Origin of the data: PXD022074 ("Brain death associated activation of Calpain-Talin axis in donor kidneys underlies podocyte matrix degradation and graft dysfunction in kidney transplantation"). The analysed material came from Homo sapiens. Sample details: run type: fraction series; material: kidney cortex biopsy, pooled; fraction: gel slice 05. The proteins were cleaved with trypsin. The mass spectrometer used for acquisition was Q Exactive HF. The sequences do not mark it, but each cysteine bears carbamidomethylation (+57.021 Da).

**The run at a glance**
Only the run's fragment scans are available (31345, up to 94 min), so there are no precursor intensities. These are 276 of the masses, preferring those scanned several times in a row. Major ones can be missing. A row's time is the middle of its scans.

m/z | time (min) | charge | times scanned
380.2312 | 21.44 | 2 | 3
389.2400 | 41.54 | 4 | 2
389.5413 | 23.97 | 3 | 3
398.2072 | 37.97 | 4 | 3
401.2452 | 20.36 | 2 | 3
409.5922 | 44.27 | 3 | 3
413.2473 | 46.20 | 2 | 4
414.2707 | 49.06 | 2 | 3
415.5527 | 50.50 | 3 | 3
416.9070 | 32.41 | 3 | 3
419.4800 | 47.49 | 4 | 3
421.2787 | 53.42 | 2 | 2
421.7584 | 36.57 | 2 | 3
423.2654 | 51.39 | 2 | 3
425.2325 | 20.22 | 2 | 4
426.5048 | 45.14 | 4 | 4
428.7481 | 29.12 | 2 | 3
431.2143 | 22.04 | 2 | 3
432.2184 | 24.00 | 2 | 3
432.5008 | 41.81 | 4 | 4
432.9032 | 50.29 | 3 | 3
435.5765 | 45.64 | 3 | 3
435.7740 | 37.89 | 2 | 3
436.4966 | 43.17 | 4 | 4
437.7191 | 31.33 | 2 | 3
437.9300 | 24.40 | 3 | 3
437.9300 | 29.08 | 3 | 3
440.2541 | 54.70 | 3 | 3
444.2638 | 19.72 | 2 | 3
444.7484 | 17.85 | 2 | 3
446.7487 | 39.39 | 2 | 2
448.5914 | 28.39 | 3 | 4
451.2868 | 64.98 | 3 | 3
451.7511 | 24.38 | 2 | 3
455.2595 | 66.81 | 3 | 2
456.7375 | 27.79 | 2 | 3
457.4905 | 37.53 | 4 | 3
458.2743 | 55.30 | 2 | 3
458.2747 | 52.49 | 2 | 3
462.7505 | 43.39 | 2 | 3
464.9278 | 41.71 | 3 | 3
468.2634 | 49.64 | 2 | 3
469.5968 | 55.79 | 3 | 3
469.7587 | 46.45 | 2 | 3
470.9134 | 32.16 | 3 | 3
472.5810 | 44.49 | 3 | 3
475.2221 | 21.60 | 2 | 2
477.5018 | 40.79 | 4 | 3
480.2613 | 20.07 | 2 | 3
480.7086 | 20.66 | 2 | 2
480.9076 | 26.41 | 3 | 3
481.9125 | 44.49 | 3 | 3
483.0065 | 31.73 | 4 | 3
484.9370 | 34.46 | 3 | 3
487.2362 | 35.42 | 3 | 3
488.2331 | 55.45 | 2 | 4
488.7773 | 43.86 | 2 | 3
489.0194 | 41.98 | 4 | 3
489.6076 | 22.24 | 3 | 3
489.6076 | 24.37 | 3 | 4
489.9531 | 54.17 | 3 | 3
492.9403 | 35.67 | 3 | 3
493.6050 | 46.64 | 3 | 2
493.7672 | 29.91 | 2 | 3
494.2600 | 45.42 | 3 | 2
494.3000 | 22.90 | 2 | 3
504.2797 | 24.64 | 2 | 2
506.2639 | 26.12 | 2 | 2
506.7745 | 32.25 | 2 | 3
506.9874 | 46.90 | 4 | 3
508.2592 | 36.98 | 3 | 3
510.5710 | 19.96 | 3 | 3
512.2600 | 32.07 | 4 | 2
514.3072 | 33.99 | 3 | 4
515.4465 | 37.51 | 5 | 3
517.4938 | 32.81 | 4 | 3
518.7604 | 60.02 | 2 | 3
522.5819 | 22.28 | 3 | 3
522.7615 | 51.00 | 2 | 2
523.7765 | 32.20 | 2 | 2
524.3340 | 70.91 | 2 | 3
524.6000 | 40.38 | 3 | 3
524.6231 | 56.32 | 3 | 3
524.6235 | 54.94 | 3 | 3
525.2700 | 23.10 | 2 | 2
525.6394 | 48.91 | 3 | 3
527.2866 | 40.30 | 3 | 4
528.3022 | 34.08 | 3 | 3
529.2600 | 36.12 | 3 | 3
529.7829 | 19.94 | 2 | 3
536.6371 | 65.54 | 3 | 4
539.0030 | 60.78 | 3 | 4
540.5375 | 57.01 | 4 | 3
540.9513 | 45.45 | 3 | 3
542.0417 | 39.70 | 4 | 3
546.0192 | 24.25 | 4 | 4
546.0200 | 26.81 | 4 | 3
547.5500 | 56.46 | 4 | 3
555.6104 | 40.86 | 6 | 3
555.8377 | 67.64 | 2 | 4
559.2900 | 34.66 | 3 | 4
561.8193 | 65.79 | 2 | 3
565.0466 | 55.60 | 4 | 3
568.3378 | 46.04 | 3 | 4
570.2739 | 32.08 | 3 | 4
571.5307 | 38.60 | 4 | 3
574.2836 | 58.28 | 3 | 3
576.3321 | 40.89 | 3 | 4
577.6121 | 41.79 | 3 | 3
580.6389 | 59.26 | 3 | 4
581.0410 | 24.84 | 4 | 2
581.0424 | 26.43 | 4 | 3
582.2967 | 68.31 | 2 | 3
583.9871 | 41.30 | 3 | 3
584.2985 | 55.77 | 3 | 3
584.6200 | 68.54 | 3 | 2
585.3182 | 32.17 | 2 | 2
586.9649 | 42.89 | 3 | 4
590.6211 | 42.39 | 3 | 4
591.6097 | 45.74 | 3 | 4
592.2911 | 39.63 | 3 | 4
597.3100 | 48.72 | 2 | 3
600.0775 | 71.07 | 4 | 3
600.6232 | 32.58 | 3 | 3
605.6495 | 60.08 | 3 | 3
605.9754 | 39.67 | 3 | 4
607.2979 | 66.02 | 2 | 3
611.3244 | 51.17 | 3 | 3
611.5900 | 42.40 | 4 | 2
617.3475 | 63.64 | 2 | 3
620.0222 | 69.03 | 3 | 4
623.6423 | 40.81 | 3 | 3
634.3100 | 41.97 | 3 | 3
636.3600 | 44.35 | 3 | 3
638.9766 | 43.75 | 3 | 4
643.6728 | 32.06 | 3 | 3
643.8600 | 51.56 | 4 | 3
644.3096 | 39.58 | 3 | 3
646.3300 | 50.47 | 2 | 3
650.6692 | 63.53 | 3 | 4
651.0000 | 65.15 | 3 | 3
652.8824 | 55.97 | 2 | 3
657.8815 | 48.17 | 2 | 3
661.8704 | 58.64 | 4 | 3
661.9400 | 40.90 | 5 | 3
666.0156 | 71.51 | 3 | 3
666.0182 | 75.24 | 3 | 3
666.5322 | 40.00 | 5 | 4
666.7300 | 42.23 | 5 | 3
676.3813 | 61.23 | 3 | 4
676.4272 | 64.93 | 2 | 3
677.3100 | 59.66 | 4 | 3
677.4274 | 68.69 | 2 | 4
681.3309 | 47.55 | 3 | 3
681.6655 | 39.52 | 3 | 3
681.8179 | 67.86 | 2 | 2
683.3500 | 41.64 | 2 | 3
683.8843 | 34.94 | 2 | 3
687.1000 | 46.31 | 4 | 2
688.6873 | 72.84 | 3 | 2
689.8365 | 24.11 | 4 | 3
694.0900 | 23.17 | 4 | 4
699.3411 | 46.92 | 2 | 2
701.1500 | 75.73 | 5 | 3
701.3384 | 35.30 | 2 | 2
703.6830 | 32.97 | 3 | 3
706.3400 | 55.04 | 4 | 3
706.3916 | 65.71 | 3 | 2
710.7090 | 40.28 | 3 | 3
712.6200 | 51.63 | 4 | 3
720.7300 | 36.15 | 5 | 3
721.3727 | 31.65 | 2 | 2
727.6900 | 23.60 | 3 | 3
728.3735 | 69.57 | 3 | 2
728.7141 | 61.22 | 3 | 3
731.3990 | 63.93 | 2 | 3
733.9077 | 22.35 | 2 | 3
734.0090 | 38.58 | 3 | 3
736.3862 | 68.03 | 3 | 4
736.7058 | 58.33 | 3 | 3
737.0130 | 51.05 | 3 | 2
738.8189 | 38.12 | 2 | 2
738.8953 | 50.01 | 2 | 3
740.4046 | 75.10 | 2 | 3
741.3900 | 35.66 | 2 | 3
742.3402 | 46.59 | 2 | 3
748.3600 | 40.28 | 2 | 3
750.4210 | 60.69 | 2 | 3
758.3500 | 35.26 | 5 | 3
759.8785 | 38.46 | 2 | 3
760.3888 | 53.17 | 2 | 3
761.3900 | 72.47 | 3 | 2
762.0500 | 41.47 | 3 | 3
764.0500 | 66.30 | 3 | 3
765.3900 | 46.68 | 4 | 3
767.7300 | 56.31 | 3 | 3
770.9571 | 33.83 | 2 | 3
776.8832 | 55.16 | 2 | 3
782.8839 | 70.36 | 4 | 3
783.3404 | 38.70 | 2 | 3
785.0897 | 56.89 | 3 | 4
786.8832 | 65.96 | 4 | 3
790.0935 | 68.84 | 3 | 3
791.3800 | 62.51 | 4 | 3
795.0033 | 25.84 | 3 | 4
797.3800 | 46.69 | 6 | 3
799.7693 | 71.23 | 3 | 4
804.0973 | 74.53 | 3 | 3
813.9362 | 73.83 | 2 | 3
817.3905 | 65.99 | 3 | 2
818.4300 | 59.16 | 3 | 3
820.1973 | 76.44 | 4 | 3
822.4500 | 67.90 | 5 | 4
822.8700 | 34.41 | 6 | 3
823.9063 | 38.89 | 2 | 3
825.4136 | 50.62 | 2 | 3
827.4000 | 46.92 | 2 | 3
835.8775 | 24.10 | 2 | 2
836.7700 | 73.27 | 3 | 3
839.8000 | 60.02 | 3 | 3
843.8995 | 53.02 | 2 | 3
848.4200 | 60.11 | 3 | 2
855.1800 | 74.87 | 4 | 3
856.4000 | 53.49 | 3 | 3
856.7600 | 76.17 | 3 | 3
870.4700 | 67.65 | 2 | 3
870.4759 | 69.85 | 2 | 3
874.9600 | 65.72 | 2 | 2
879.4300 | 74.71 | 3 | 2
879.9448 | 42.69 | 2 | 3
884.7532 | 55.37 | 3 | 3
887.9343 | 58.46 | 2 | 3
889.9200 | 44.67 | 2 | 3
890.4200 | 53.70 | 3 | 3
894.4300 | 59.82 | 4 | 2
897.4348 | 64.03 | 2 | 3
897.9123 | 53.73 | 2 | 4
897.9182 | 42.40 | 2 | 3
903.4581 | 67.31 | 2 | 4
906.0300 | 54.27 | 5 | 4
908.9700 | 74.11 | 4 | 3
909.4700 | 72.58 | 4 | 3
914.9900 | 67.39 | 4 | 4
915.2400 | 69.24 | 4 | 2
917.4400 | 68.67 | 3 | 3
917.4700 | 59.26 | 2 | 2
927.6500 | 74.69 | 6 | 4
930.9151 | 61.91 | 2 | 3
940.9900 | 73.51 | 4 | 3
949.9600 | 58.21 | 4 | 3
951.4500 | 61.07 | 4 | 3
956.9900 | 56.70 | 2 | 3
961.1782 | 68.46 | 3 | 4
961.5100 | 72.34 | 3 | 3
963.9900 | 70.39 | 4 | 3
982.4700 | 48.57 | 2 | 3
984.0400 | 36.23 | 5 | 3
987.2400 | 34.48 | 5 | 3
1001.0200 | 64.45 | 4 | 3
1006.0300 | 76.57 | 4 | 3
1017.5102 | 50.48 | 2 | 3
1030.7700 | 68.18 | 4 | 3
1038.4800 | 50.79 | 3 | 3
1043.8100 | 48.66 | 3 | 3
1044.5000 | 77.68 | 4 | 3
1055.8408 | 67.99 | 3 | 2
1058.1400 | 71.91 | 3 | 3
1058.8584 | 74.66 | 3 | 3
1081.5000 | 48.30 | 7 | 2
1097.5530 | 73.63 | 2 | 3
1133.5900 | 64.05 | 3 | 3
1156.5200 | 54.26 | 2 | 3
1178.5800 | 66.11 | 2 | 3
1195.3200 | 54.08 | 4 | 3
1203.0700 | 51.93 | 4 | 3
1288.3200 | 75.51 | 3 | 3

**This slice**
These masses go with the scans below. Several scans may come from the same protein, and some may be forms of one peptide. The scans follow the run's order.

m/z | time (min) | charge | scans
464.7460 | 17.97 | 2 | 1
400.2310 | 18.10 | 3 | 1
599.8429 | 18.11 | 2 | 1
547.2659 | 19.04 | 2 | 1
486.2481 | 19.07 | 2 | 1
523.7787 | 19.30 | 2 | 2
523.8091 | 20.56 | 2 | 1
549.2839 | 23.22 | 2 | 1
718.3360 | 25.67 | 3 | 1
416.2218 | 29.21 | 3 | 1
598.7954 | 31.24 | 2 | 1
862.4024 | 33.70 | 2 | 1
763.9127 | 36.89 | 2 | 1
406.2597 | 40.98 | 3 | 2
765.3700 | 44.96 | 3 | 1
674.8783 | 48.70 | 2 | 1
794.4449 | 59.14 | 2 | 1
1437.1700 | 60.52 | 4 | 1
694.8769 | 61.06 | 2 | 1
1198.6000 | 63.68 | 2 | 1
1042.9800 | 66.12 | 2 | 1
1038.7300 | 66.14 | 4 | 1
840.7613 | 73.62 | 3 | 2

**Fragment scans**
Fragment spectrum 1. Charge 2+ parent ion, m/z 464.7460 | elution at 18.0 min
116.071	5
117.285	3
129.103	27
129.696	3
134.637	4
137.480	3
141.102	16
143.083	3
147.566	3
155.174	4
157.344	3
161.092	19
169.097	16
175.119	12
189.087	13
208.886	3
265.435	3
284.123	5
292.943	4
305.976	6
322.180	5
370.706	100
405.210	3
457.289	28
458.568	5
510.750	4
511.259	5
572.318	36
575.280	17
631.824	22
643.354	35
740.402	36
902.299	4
What each peak is: y7²⁺ (370.706), y5 (572.318), y7 (740.402), y6 (643.354), y4 (457.289), a2 (161.092), internal-PA (169.097), internal-PA-CO (141.102), b2 (189.087), y1 (175.119), y6²⁺ (322.180), internal-PAD (284.123)
Possible peptides: {"TSPADGKPR": "almost certain"}
Source protein: Ankyrin-3 (ANK3, Q12955)

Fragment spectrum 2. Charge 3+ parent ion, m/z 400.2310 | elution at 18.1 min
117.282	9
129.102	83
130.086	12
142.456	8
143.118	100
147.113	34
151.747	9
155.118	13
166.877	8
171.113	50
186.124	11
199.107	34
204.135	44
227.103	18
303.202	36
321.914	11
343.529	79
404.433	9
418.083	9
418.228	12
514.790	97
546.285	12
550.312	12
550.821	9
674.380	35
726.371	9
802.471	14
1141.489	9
What each peak is: a2 (143.118), y9²⁺ (514.790), y1-H2O (129.102), y9³⁺ (343.529), b2 (171.113), y2 (204.135), y3 (303.202), y6 (674.380), internal-PE-CO (199.107), y1 (147.113), internal-PE (227.103), y7 (802.471), y1-NH3 (130.086), y10²⁺ (550.312), y5 (546.285), y4 (418.228), y2-H2O (186.124)
Possible peptides: {"VAPEKKQDVGK": "almost certain"}
Source protein: Bifunctional glutamate/proline--tRNA ligase (EPRS1, P07814)

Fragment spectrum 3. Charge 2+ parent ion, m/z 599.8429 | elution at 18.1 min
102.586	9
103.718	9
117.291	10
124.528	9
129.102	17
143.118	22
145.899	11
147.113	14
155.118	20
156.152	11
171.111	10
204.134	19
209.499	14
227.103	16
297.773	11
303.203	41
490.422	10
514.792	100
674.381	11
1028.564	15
The same neutral mass as scan 2, in a different charge state and at about the same time. Recurring here: that scan's b2, y1, y2, y3, y6 and y9²⁺.
What each peak is: y9²⁺ (514.792), y3 (303.203), a2 (143.118), y2 (204.134), y1-H2O (129.102), internal-PE (227.103), y9 (1028.564), y1 (147.113), y6 (674.381), b2 (171.111)
Possible peptides: {"VAPEKKQDVGK": "almost certain"}
Source protein: Bifunctional glutamate/proline--tRNA ligase (EPRS1, P07814)

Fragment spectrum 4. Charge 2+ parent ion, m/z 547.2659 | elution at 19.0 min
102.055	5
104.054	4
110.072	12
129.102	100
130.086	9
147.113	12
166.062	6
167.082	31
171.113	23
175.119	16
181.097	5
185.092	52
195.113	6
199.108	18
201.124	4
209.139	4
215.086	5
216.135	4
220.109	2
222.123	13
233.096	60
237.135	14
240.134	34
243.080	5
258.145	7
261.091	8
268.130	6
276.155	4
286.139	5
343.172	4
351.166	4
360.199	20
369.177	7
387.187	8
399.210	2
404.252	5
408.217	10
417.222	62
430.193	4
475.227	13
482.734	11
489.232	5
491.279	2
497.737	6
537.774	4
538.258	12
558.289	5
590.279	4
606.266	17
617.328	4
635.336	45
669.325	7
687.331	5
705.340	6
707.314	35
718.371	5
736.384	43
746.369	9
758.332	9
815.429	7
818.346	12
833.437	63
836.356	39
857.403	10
What each peak is: y1-H2O (129.102), y8 (833.437), y8²⁺ (417.222), a2 (233.096), y6 (635.336), y7 (736.384), prec-H2O²⁺ (538.258), y1 (147.113), y8-H2O²⁺ (408.217), y1-NH3 (130.086), b2 (261.091), y2-H2O (258.145), y8-H2O (815.429), internal-PTS-H2O (268.130), internal-PTSGSK (558.289), b2-H2O (243.080), internal-PTS (286.139), y3 (404.252), y7-H2O (718.371), a1 (102.055), y2 (276.155), immonium M (104.054), internal-PTSGS (430.193), y6-H2O (617.328), y4 (491.279)
Possible peptides: {"EMPTSGSKEK": "almost certain"}
Source protein: Bifunctional glutamate/proline--tRNA ligase (EPRS1, P07814)
Probably co-isolated: EKETMDNAR, 2+, precursor 547.25. Ions: y1 (175.119), y3 (360.199), b3 (387.187), y4 (475.227), y5 (606.266), y6 (707.314), y7 (836.356)

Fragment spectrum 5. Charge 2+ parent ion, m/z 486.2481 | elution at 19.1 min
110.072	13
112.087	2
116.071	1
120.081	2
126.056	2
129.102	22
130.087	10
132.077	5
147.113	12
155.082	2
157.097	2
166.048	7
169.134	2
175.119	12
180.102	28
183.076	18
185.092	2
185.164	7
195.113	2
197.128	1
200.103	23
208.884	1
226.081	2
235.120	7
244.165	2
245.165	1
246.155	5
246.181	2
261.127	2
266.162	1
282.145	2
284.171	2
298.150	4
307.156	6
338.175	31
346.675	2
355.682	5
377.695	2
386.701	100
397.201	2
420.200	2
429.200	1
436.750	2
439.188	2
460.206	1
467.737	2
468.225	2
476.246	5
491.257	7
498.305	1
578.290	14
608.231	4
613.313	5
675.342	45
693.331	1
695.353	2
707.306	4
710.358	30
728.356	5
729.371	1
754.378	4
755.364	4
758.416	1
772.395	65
What each peak is: y8²⁺ (386.701), y8 (772.395), y7 (675.342), y7²⁺ (338.175), b2 (200.103), b2-NH3 (183.076), y6 (578.290), y1 (175.119), y5 (491.257), y8-NH3 (755.364), y8-H2O (754.378), internal-PS (185.092), internal-PP (195.113), internal-PS-CO (157.097), immonium R-NH3 (112.087), internal-PPS (282.145), y8-H2O²⁺ (377.695)
Possible peptides: {"AQPPSSAASR": "almost certain"}
Source protein: Eukaryotic translation initiation factor 4 gamma 1 (EIF4G1, Q04637)

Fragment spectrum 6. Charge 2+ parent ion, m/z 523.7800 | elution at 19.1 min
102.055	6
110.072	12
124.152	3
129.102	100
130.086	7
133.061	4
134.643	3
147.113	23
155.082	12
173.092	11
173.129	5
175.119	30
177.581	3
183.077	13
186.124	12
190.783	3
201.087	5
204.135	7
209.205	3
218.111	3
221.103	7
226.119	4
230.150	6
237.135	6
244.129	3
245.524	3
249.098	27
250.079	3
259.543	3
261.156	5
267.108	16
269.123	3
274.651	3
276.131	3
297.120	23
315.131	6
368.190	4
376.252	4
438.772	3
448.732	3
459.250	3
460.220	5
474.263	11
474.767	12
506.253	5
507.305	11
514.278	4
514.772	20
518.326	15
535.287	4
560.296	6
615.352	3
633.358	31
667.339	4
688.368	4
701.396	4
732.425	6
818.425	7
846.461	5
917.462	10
What each peak is: y1-H2O (129.102), y6 (633.358), y1 (147.113), b3-H2O (297.120), prec-H2O²⁺ (514.772), y5 (518.326), b2-H2O (183.077), a2 (173.092), y1-NH3 (130.086), b3 (315.131), y7 (732.425), a1 (102.055), y8 (846.461), b2 (201.087), y3 (376.252), internal-AAT-H2O (226.119), y6-H2O (615.352), y9²⁺ (459.250), internal-AAT (244.129)
Possible peptides: {"EANVDAATKK": "almost certain"}
Source protein: Ankyrin-3 (ANK3, Q12955)

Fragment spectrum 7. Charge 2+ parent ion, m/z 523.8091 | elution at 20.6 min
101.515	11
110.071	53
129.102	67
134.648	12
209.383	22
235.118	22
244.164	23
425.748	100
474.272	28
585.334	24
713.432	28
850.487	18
What each peak is: y7²⁺ (425.748), y1-H2O (129.102), immonium H (110.071), y8²⁺ (474.272), y6 (713.432), y5 (585.334), y2 (244.164), internal-PH (235.118), y7 (850.487)
Possible peptides: {"VPHKLNNPK": "almost certain"}
Source protein: U5 small nuclear ribonucleoprotein 200 kDa helicase (SNRNP200, O75643)

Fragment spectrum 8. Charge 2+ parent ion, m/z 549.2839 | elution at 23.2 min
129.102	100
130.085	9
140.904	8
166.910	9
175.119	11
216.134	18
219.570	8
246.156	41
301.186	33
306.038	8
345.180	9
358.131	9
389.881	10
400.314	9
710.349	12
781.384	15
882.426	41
What each peak is: y2 (246.156), y8 (882.426), internal-KTA (301.186), b2 (216.134), y7 (781.384), y6 (710.349), y1 (175.119)
Possible peptides: {"SKTATFTDAR": "almost certain"}
Source protein: ATP-binding cassette sub-family C member 4 (ABCC4, O15439)

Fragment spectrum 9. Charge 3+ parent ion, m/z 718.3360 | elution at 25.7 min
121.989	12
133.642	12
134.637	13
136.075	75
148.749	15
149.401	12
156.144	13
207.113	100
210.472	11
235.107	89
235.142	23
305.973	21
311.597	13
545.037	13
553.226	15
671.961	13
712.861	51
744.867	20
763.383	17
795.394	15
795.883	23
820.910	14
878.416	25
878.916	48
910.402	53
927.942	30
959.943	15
What each peak is: a2 (207.113), b2 (235.107), immonium Y (136.075), y15²⁺ (910.402), y12-CH4SO²⁺ (712.861), y15-CH4SO²⁺ 13C (878.916), y15-CH4SO²⁺ (878.416), y12²⁺ (744.867), y13-CH4SO²⁺ (763.383), y16²⁺ (959.943), y13²⁺ (795.394)
Possible peptides: {"AYVDDTPAEQM[Oxidation]KAEREQR": "about even"}
Source protein: Bifunctional glutamate/proline--tRNA ligase (EPRS1, P07814), if the peptide is right

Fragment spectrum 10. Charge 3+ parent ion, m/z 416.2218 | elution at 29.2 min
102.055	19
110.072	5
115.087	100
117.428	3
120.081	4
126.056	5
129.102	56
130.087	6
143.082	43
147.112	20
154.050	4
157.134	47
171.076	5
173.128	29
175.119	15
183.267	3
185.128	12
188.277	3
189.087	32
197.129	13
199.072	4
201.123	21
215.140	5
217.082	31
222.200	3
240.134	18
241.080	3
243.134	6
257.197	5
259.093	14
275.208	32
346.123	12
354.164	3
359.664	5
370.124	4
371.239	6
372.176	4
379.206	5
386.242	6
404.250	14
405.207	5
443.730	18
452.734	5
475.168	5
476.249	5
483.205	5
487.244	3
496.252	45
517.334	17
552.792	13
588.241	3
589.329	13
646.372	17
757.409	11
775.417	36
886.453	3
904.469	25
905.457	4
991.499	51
What each peak is: a2 (115.087), y1-H2O (129.102), y8 (991.499), internal-AL-CO (157.134), y8²⁺ (496.252), b2 (143.082), y6 (775.417), y2 (275.208), internal-SE-CO (189.087), internal-SE (217.082), internal-LS-CO (173.128), y7 (904.469), internal-LS (201.123), y1 (147.112), immonium E (102.055), y7-H2O²⁺ (443.730), y4 (517.334), y5 (646.372), internal-EE (259.093), y3 (404.250), y9²⁺ (552.792), internal-SEE (346.123), internal-AL (185.128), y6-H2O (757.409), y1-NH3 (130.087), y3-H2O (386.242), internal-EL (243.134), internal-EL-CO (215.140), internal-SEEE (475.168), y7²⁺ (452.734), y6-H2O²⁺ (379.206), y2-H2O (257.197), internal-EEL (372.176), internal-SE-H2O (199.072), y7-H2O (886.453), y8-H2O²⁺ (487.244), internal-EEL-H2O (354.164), internal-EE-H2O (241.080)
Possible peptides: {"AALSEEELEKK": "almost certain"}
Source protein: Eukaryotic translation initiation factor 4 gamma 1 (EIF4G1, Q04637)

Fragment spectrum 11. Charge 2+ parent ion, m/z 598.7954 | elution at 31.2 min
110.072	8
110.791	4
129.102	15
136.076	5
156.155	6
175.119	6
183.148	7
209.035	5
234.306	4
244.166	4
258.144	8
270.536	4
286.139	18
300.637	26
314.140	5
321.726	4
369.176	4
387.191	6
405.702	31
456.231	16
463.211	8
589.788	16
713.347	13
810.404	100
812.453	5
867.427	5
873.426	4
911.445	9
What each peak is: y7 (810.404), y7²⁺ (405.702), y5²⁺ (300.637), b3 (286.139), prec-H2O²⁺ (589.788), y8²⁺ (456.231), y6 (713.347), y8 (911.445), a3 (258.144), y4 (463.211), immonium H (110.072), y1 (175.119), b4 (387.191), b4-H2O (369.176)
Possible peptides: {"DGLTPLHCGAR": "almost certain"}
Source protein: Ankyrin-3 (ANK3, Q12955)

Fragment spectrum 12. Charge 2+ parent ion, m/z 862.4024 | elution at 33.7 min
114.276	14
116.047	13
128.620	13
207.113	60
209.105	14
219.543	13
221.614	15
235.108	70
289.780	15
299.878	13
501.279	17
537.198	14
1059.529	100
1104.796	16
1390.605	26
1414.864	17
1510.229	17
What each peak is: y9 (1059.529), b2 (235.108), a2 (207.113), y12 (1390.605)
Possible peptides: {"AYVDDTPAEQMKAER": "about even"}
Source protein: Bifunctional glutamate/proline--tRNA ligase (EPRS1, P07814), if the peptide is right

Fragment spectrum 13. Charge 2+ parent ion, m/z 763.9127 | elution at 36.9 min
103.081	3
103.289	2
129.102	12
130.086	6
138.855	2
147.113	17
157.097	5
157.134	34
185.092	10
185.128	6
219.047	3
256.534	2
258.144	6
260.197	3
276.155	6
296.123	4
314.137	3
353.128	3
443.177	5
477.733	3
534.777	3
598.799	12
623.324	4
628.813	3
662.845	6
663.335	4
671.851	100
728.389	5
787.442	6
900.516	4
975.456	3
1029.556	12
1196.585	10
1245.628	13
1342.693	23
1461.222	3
What each peak is: y11²⁺ (671.851), a2 (157.134), y11 (1342.693), y1 (147.113), y10 (1245.628), y1-H2O (129.102), y8 (1029.556), internal-PS (185.092), y2-H2O (258.144), y2 (276.155), y6 (787.442), y1-NH3 (130.086), b2 (185.128), y11-H2O²⁺ (662.845), internal-PSEE (443.177), internal-PS-CO (157.097), y12²⁺ (728.389), y11-NH3²⁺ (663.335), y7 (900.516), internal-PSE-H2O (296.123), y10²⁺ (623.324), internal-PSE (314.137)
Possible peptides: {"ALPSEELNRQLEK": "almost certain"}
Source protein: Eukaryotic translation initiation factor 4 gamma 1 (EIF4G1, Q04637)

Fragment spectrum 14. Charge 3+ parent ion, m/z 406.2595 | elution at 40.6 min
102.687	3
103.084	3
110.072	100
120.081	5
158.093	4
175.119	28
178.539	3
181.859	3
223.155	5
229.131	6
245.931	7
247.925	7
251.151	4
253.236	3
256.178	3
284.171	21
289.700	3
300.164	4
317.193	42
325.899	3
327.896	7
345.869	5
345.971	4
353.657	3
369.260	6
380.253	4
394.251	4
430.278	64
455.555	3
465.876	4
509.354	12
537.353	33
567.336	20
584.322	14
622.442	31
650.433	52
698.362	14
What each peak is: immonium H (110.072), y4 (430.278), b6 (650.433), y3 (317.193), b5 (537.353), a6 (622.442), y1 (175.119), y5²⁺ (284.171), y5 (567.336), a5 (509.354), y2-NH3 (229.131), b3 (369.260), b2-NH3²⁺ (120.081), internal-LH-CO (223.155), b7²⁺ (394.251), internal-LH (251.151), y3-NH3 (300.164), y1-NH3 (158.093), b2 (256.178)
Possible peptides: {"VRLPALHIAAR": "almost certain"}
Source protein: Ankyrin-3 (ANK3, Q12955) (or a close relative)

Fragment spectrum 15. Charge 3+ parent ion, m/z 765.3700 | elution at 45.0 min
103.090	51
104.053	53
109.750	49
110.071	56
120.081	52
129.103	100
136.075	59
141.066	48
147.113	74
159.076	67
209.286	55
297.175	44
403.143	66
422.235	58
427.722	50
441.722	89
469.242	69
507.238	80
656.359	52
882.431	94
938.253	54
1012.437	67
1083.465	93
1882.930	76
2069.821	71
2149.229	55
What each peak is: y1-H2O (129.103), b8 (882.431), y9 (1083.465), b8²⁺ (441.722), b9²⁺ (507.238), y1 (147.113), b2 (159.076), y8 (1012.437), b4 (403.143), y3 (422.235), immonium H (110.071), immonium M (104.053), immonium F (120.081), b2-H2O (141.066)
Possible peptides: {"ASEDLKTHMVVANTMEDFQK": "highly likely"}
Source protein: Bifunctional glutamate/proline--tRNA ligase (EPRS1, P07814)

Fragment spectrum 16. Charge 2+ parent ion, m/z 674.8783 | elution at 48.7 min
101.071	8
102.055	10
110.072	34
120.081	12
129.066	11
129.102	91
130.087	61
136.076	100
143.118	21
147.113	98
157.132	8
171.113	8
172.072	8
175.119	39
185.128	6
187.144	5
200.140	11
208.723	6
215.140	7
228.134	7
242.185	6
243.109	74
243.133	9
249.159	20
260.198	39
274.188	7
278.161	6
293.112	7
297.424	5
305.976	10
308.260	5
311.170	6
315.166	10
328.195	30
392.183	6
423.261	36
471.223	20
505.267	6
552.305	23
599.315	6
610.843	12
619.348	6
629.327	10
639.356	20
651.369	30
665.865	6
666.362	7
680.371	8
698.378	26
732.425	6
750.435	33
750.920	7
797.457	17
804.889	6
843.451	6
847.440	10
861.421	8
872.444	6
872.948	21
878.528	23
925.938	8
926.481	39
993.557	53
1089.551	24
What each peak is: immonium Y (136.076), y1 (147.113), y1-H2O (129.102), b3 (243.109), y1-NH3 (130.087), y8 (993.557), b9 (926.481), y2 (260.198), y3 (423.261), y6 (750.435), y5 (651.369), b7 (698.378), b10 (1089.551), y4 (552.305), y7 (878.528), b5 (471.223), y11²⁺ (639.356), b8 (797.457), y10²⁺ (610.843), b2 (129.066), internal-NL-CO (200.140), immonium E (102.055), a2 (101.071), internal-GN (172.072), b7-H2O (680.371), internal-EY (293.112), prec-NH3²⁺ (666.362), internal-NL (228.134), y2-H2O (242.185), b6 (599.315), internal-VEYL (505.267), y6-H2O (732.425), prec-H2O²⁺ (665.865), internal-VEY (392.183)
Possible peptides: {"AGNLDKVVEYLK": "almost certain"}
Source protein: Ankyrin-2 (ANK2, Q01484)

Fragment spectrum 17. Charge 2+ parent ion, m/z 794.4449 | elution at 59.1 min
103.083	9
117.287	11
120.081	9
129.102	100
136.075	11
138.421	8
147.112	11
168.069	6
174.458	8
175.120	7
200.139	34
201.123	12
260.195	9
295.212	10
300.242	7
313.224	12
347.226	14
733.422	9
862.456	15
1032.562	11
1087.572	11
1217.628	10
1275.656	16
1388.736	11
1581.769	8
What each peak is: y1-H2O (129.102), b2 (200.139), y11 (1275.656), y7 (862.456), y3 (347.226), b3 (313.224), internal-LS (201.123), y9 (1032.562), y1 (147.112), y12 (1388.736), b3-H2O (295.212), y6 (733.422), y2 (260.195)
Possible peptides: {"AKINEAVECLLSLK": "almost certain"}
Source protein: Bifunctional glutamate/proline--tRNA ligase (EPRS1, P07814)

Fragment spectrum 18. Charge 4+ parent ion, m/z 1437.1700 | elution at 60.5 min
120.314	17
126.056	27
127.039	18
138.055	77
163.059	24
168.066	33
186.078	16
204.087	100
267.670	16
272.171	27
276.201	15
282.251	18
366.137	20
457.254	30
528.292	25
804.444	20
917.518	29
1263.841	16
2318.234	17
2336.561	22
What each peak is: nothing assigned
Possible peptides: no reliable match

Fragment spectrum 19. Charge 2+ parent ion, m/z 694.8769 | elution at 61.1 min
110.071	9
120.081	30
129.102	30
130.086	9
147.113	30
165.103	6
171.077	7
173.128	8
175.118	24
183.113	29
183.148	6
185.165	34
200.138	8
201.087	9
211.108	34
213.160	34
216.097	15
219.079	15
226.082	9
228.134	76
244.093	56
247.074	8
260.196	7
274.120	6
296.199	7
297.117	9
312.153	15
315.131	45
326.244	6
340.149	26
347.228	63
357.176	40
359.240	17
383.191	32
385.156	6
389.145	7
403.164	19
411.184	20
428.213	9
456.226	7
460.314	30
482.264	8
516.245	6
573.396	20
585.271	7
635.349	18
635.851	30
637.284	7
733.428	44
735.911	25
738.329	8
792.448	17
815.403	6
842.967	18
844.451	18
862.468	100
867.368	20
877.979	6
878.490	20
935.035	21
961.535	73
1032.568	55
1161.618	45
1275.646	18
Relative to scan 17, this peptide measures about 199.14 Da lighter. The peaks in common include scan 17's y1, y2, y3, y6, y7, y9 and y11.
What each peak is: y7 (862.468), b2 (228.134), y8 (961.535), y3 (347.228), internal-NE (244.093), y9 (1032.568), y10 (1161.618), internal-NEA (315.131), y6 (733.428), b3 (357.176), b2-NH3 (211.108), y4 (460.314), y1 (147.113), y1-H2O (129.102), b3-NH3 (340.149), y5 (573.396), b4-NH3 (411.184), internal-ECL (403.164), y11 (1275.646), y7-H2O (844.451), internal-NE-CO (216.097), internal-NE-H2O (226.082), y1-NH3 (130.086), b4 (428.213), internal-NEA-H2O (297.117), internal-EA (201.087), a2 (200.138), y2 (260.196), internal-VEC (389.145), internal-CL (274.120), internal-ECL-H2O (385.156), internal-ECLL (516.245)
Possible peptides: {"INEAVECLLSLK": "almost certain"}
Source protein: Bifunctional glutamate/proline--tRNA ligase (EPRS1, P07814)

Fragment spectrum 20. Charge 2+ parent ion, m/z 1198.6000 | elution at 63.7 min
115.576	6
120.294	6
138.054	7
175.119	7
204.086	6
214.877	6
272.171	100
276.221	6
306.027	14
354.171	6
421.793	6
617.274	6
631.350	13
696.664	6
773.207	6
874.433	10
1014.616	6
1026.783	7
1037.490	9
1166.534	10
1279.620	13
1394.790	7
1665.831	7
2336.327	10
What each peak is: y12 (1279.620), y6 (631.350), y9 (874.433), y11 (1166.534), y10 (1037.490), y16 (1665.831), y1 (175.119), b3-NH3 (354.171), b5 (617.274)
Possible peptides: {"KNQMDIATTLLEYGADANAVTR at M+1": "highly likely"}
Source protein: Ankyrin-3 (ANK3, Q12955)

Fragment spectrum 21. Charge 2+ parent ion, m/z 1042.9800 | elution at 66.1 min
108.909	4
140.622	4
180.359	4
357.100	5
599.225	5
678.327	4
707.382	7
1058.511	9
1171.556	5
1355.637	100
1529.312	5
What each peak is: y13 (1355.637), y10 (1058.511), y7 (707.382), b6-H2O (599.225), y13²⁺ (678.327)
Possible peptides: {"ELGDDSLPAEGYMGFSLGAR": "about even"}
Source protein: Ankyrin-3 (ANK3, Q12955), if the peptide is right

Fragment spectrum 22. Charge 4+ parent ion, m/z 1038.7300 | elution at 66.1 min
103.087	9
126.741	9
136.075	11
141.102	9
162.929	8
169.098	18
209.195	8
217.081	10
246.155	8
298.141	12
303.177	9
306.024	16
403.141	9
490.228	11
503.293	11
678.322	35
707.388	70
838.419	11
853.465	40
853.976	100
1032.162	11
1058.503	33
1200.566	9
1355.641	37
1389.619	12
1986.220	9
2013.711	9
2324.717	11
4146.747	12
What each peak is: y7 (707.388), y13 (1355.641), y13²⁺ (678.322), y10 (1058.503), internal-PA (169.098), b26-NH3²⁺ (1389.619), internal-PAE (298.141), y8 (838.419), immonium Y (136.075), y5 (503.293), b2 (217.081), internal-PA-CO (141.102), y3 (303.177), b4 (403.141), y2 (246.155)
Possible peptides: {"SEDAMTGDTDKYLGPQDLKELGDDSLPAEGYMGFSLGAR at M+2": "about even"}
Source protein: a variant or close relative of Ankyrin-3 (ANK3, Q12955), if the peptide is right

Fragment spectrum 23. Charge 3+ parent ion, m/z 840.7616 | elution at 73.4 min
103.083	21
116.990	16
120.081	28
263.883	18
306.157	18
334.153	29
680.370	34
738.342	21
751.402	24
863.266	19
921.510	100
What each peak is: y8 (921.510), y5 (680.370), b2 (334.153), immonium F (120.081), y6 (751.402), a2 (306.157)
Possible peptides: {"FWLADCHQVLETVGLATQLYR": "about even"}
Source protein: Ankyrin-3 (ANK3, Q12955), if the peptide is right

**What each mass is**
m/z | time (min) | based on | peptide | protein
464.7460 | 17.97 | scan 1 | TSPADGKPR | ANK3
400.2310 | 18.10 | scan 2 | VAPEKKQDVGK | EPRS1
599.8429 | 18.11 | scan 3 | VAPEKKQDVGK | EPRS1
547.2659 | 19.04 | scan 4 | EMPTSGSKEK | EPRS1
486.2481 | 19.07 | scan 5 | AQPPSSAASR | EIF4G1
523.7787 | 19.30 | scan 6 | EANVDAATKK | ANK3
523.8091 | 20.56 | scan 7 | VPHKLNNPK | SNRNP200
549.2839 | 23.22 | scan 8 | SKTATFTDAR | ABCC4
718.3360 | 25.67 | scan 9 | AYVDDTPAEQM[Oxidation]KAEREQR (uncertain) | EPRS1, if the peptide is right
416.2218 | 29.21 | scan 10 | AALSEEELEKK | EIF4G1
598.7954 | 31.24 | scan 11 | DGLTPLHCGAR | ANK3
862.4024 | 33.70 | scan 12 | AYVDDTPAEQMKAER (uncertain) | EPRS1, if the peptide is right
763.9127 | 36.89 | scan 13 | ALPSEELNRQLEK | EIF4G1
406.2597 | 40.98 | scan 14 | VRLPALHIAAR | ANK3 (or a close relative)
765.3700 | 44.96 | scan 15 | ASEDLKTHMVVANTMEDFQK | EPRS1
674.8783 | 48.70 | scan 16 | AGNLDKVVEYLK | ANK2
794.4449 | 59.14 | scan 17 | AKINEAVECLLSLK | EPRS1
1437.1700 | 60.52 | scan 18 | unlabelled | -
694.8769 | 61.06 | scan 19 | INEAVECLLSLK | EPRS1
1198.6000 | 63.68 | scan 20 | KNQMDIATTLLEYGADANAVTR at M+1 | ANK3
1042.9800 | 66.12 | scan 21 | ELGDDSLPAEGYMGFSLGAR (uncertain) | ANK3, if the peptide is right
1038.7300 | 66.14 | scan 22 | SEDAMTGDTDKYLGPQDLKELGDDSLPAEGYMGFSLGAR at M+2 (uncertain) | a variant or close relative of ANK3, if the peptide is right
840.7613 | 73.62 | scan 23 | FWLADCHQVLETVGLATQLYR (uncertain) | ANK3, if the peptide is right

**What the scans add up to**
- Scans 1, 6, 11, 14 and 20: 5 peptides of Ankyrin-3 (ANK3, Q12955). These scans cover residues 97-106, 201-211, 300-310, 641-662 and 4332-4340 of its 4377 residues. 1 of the peptides could also come from a close relative. Scans 21, 22 and 23 may belong here too.
- Scans 2, 3, 4, 15, 17 and 19: 5 peptides of Bifunctional glutamate/proline--tRNA ligase (EPRS1, P07814). These scans cover residues 176-186, 709-718, 848-861 and 1416-1435 of its 1512 residues. Scans 9 and 12 may belong here too.
- Scans 5, 10 and 13: 3 peptides of Eukaryotic translation initiation factor 4 gamma 1 (EIF4G1, Q04637). These scans cover residues 56-65, 1235-1245 and 1437-1449 of its 1599 residues.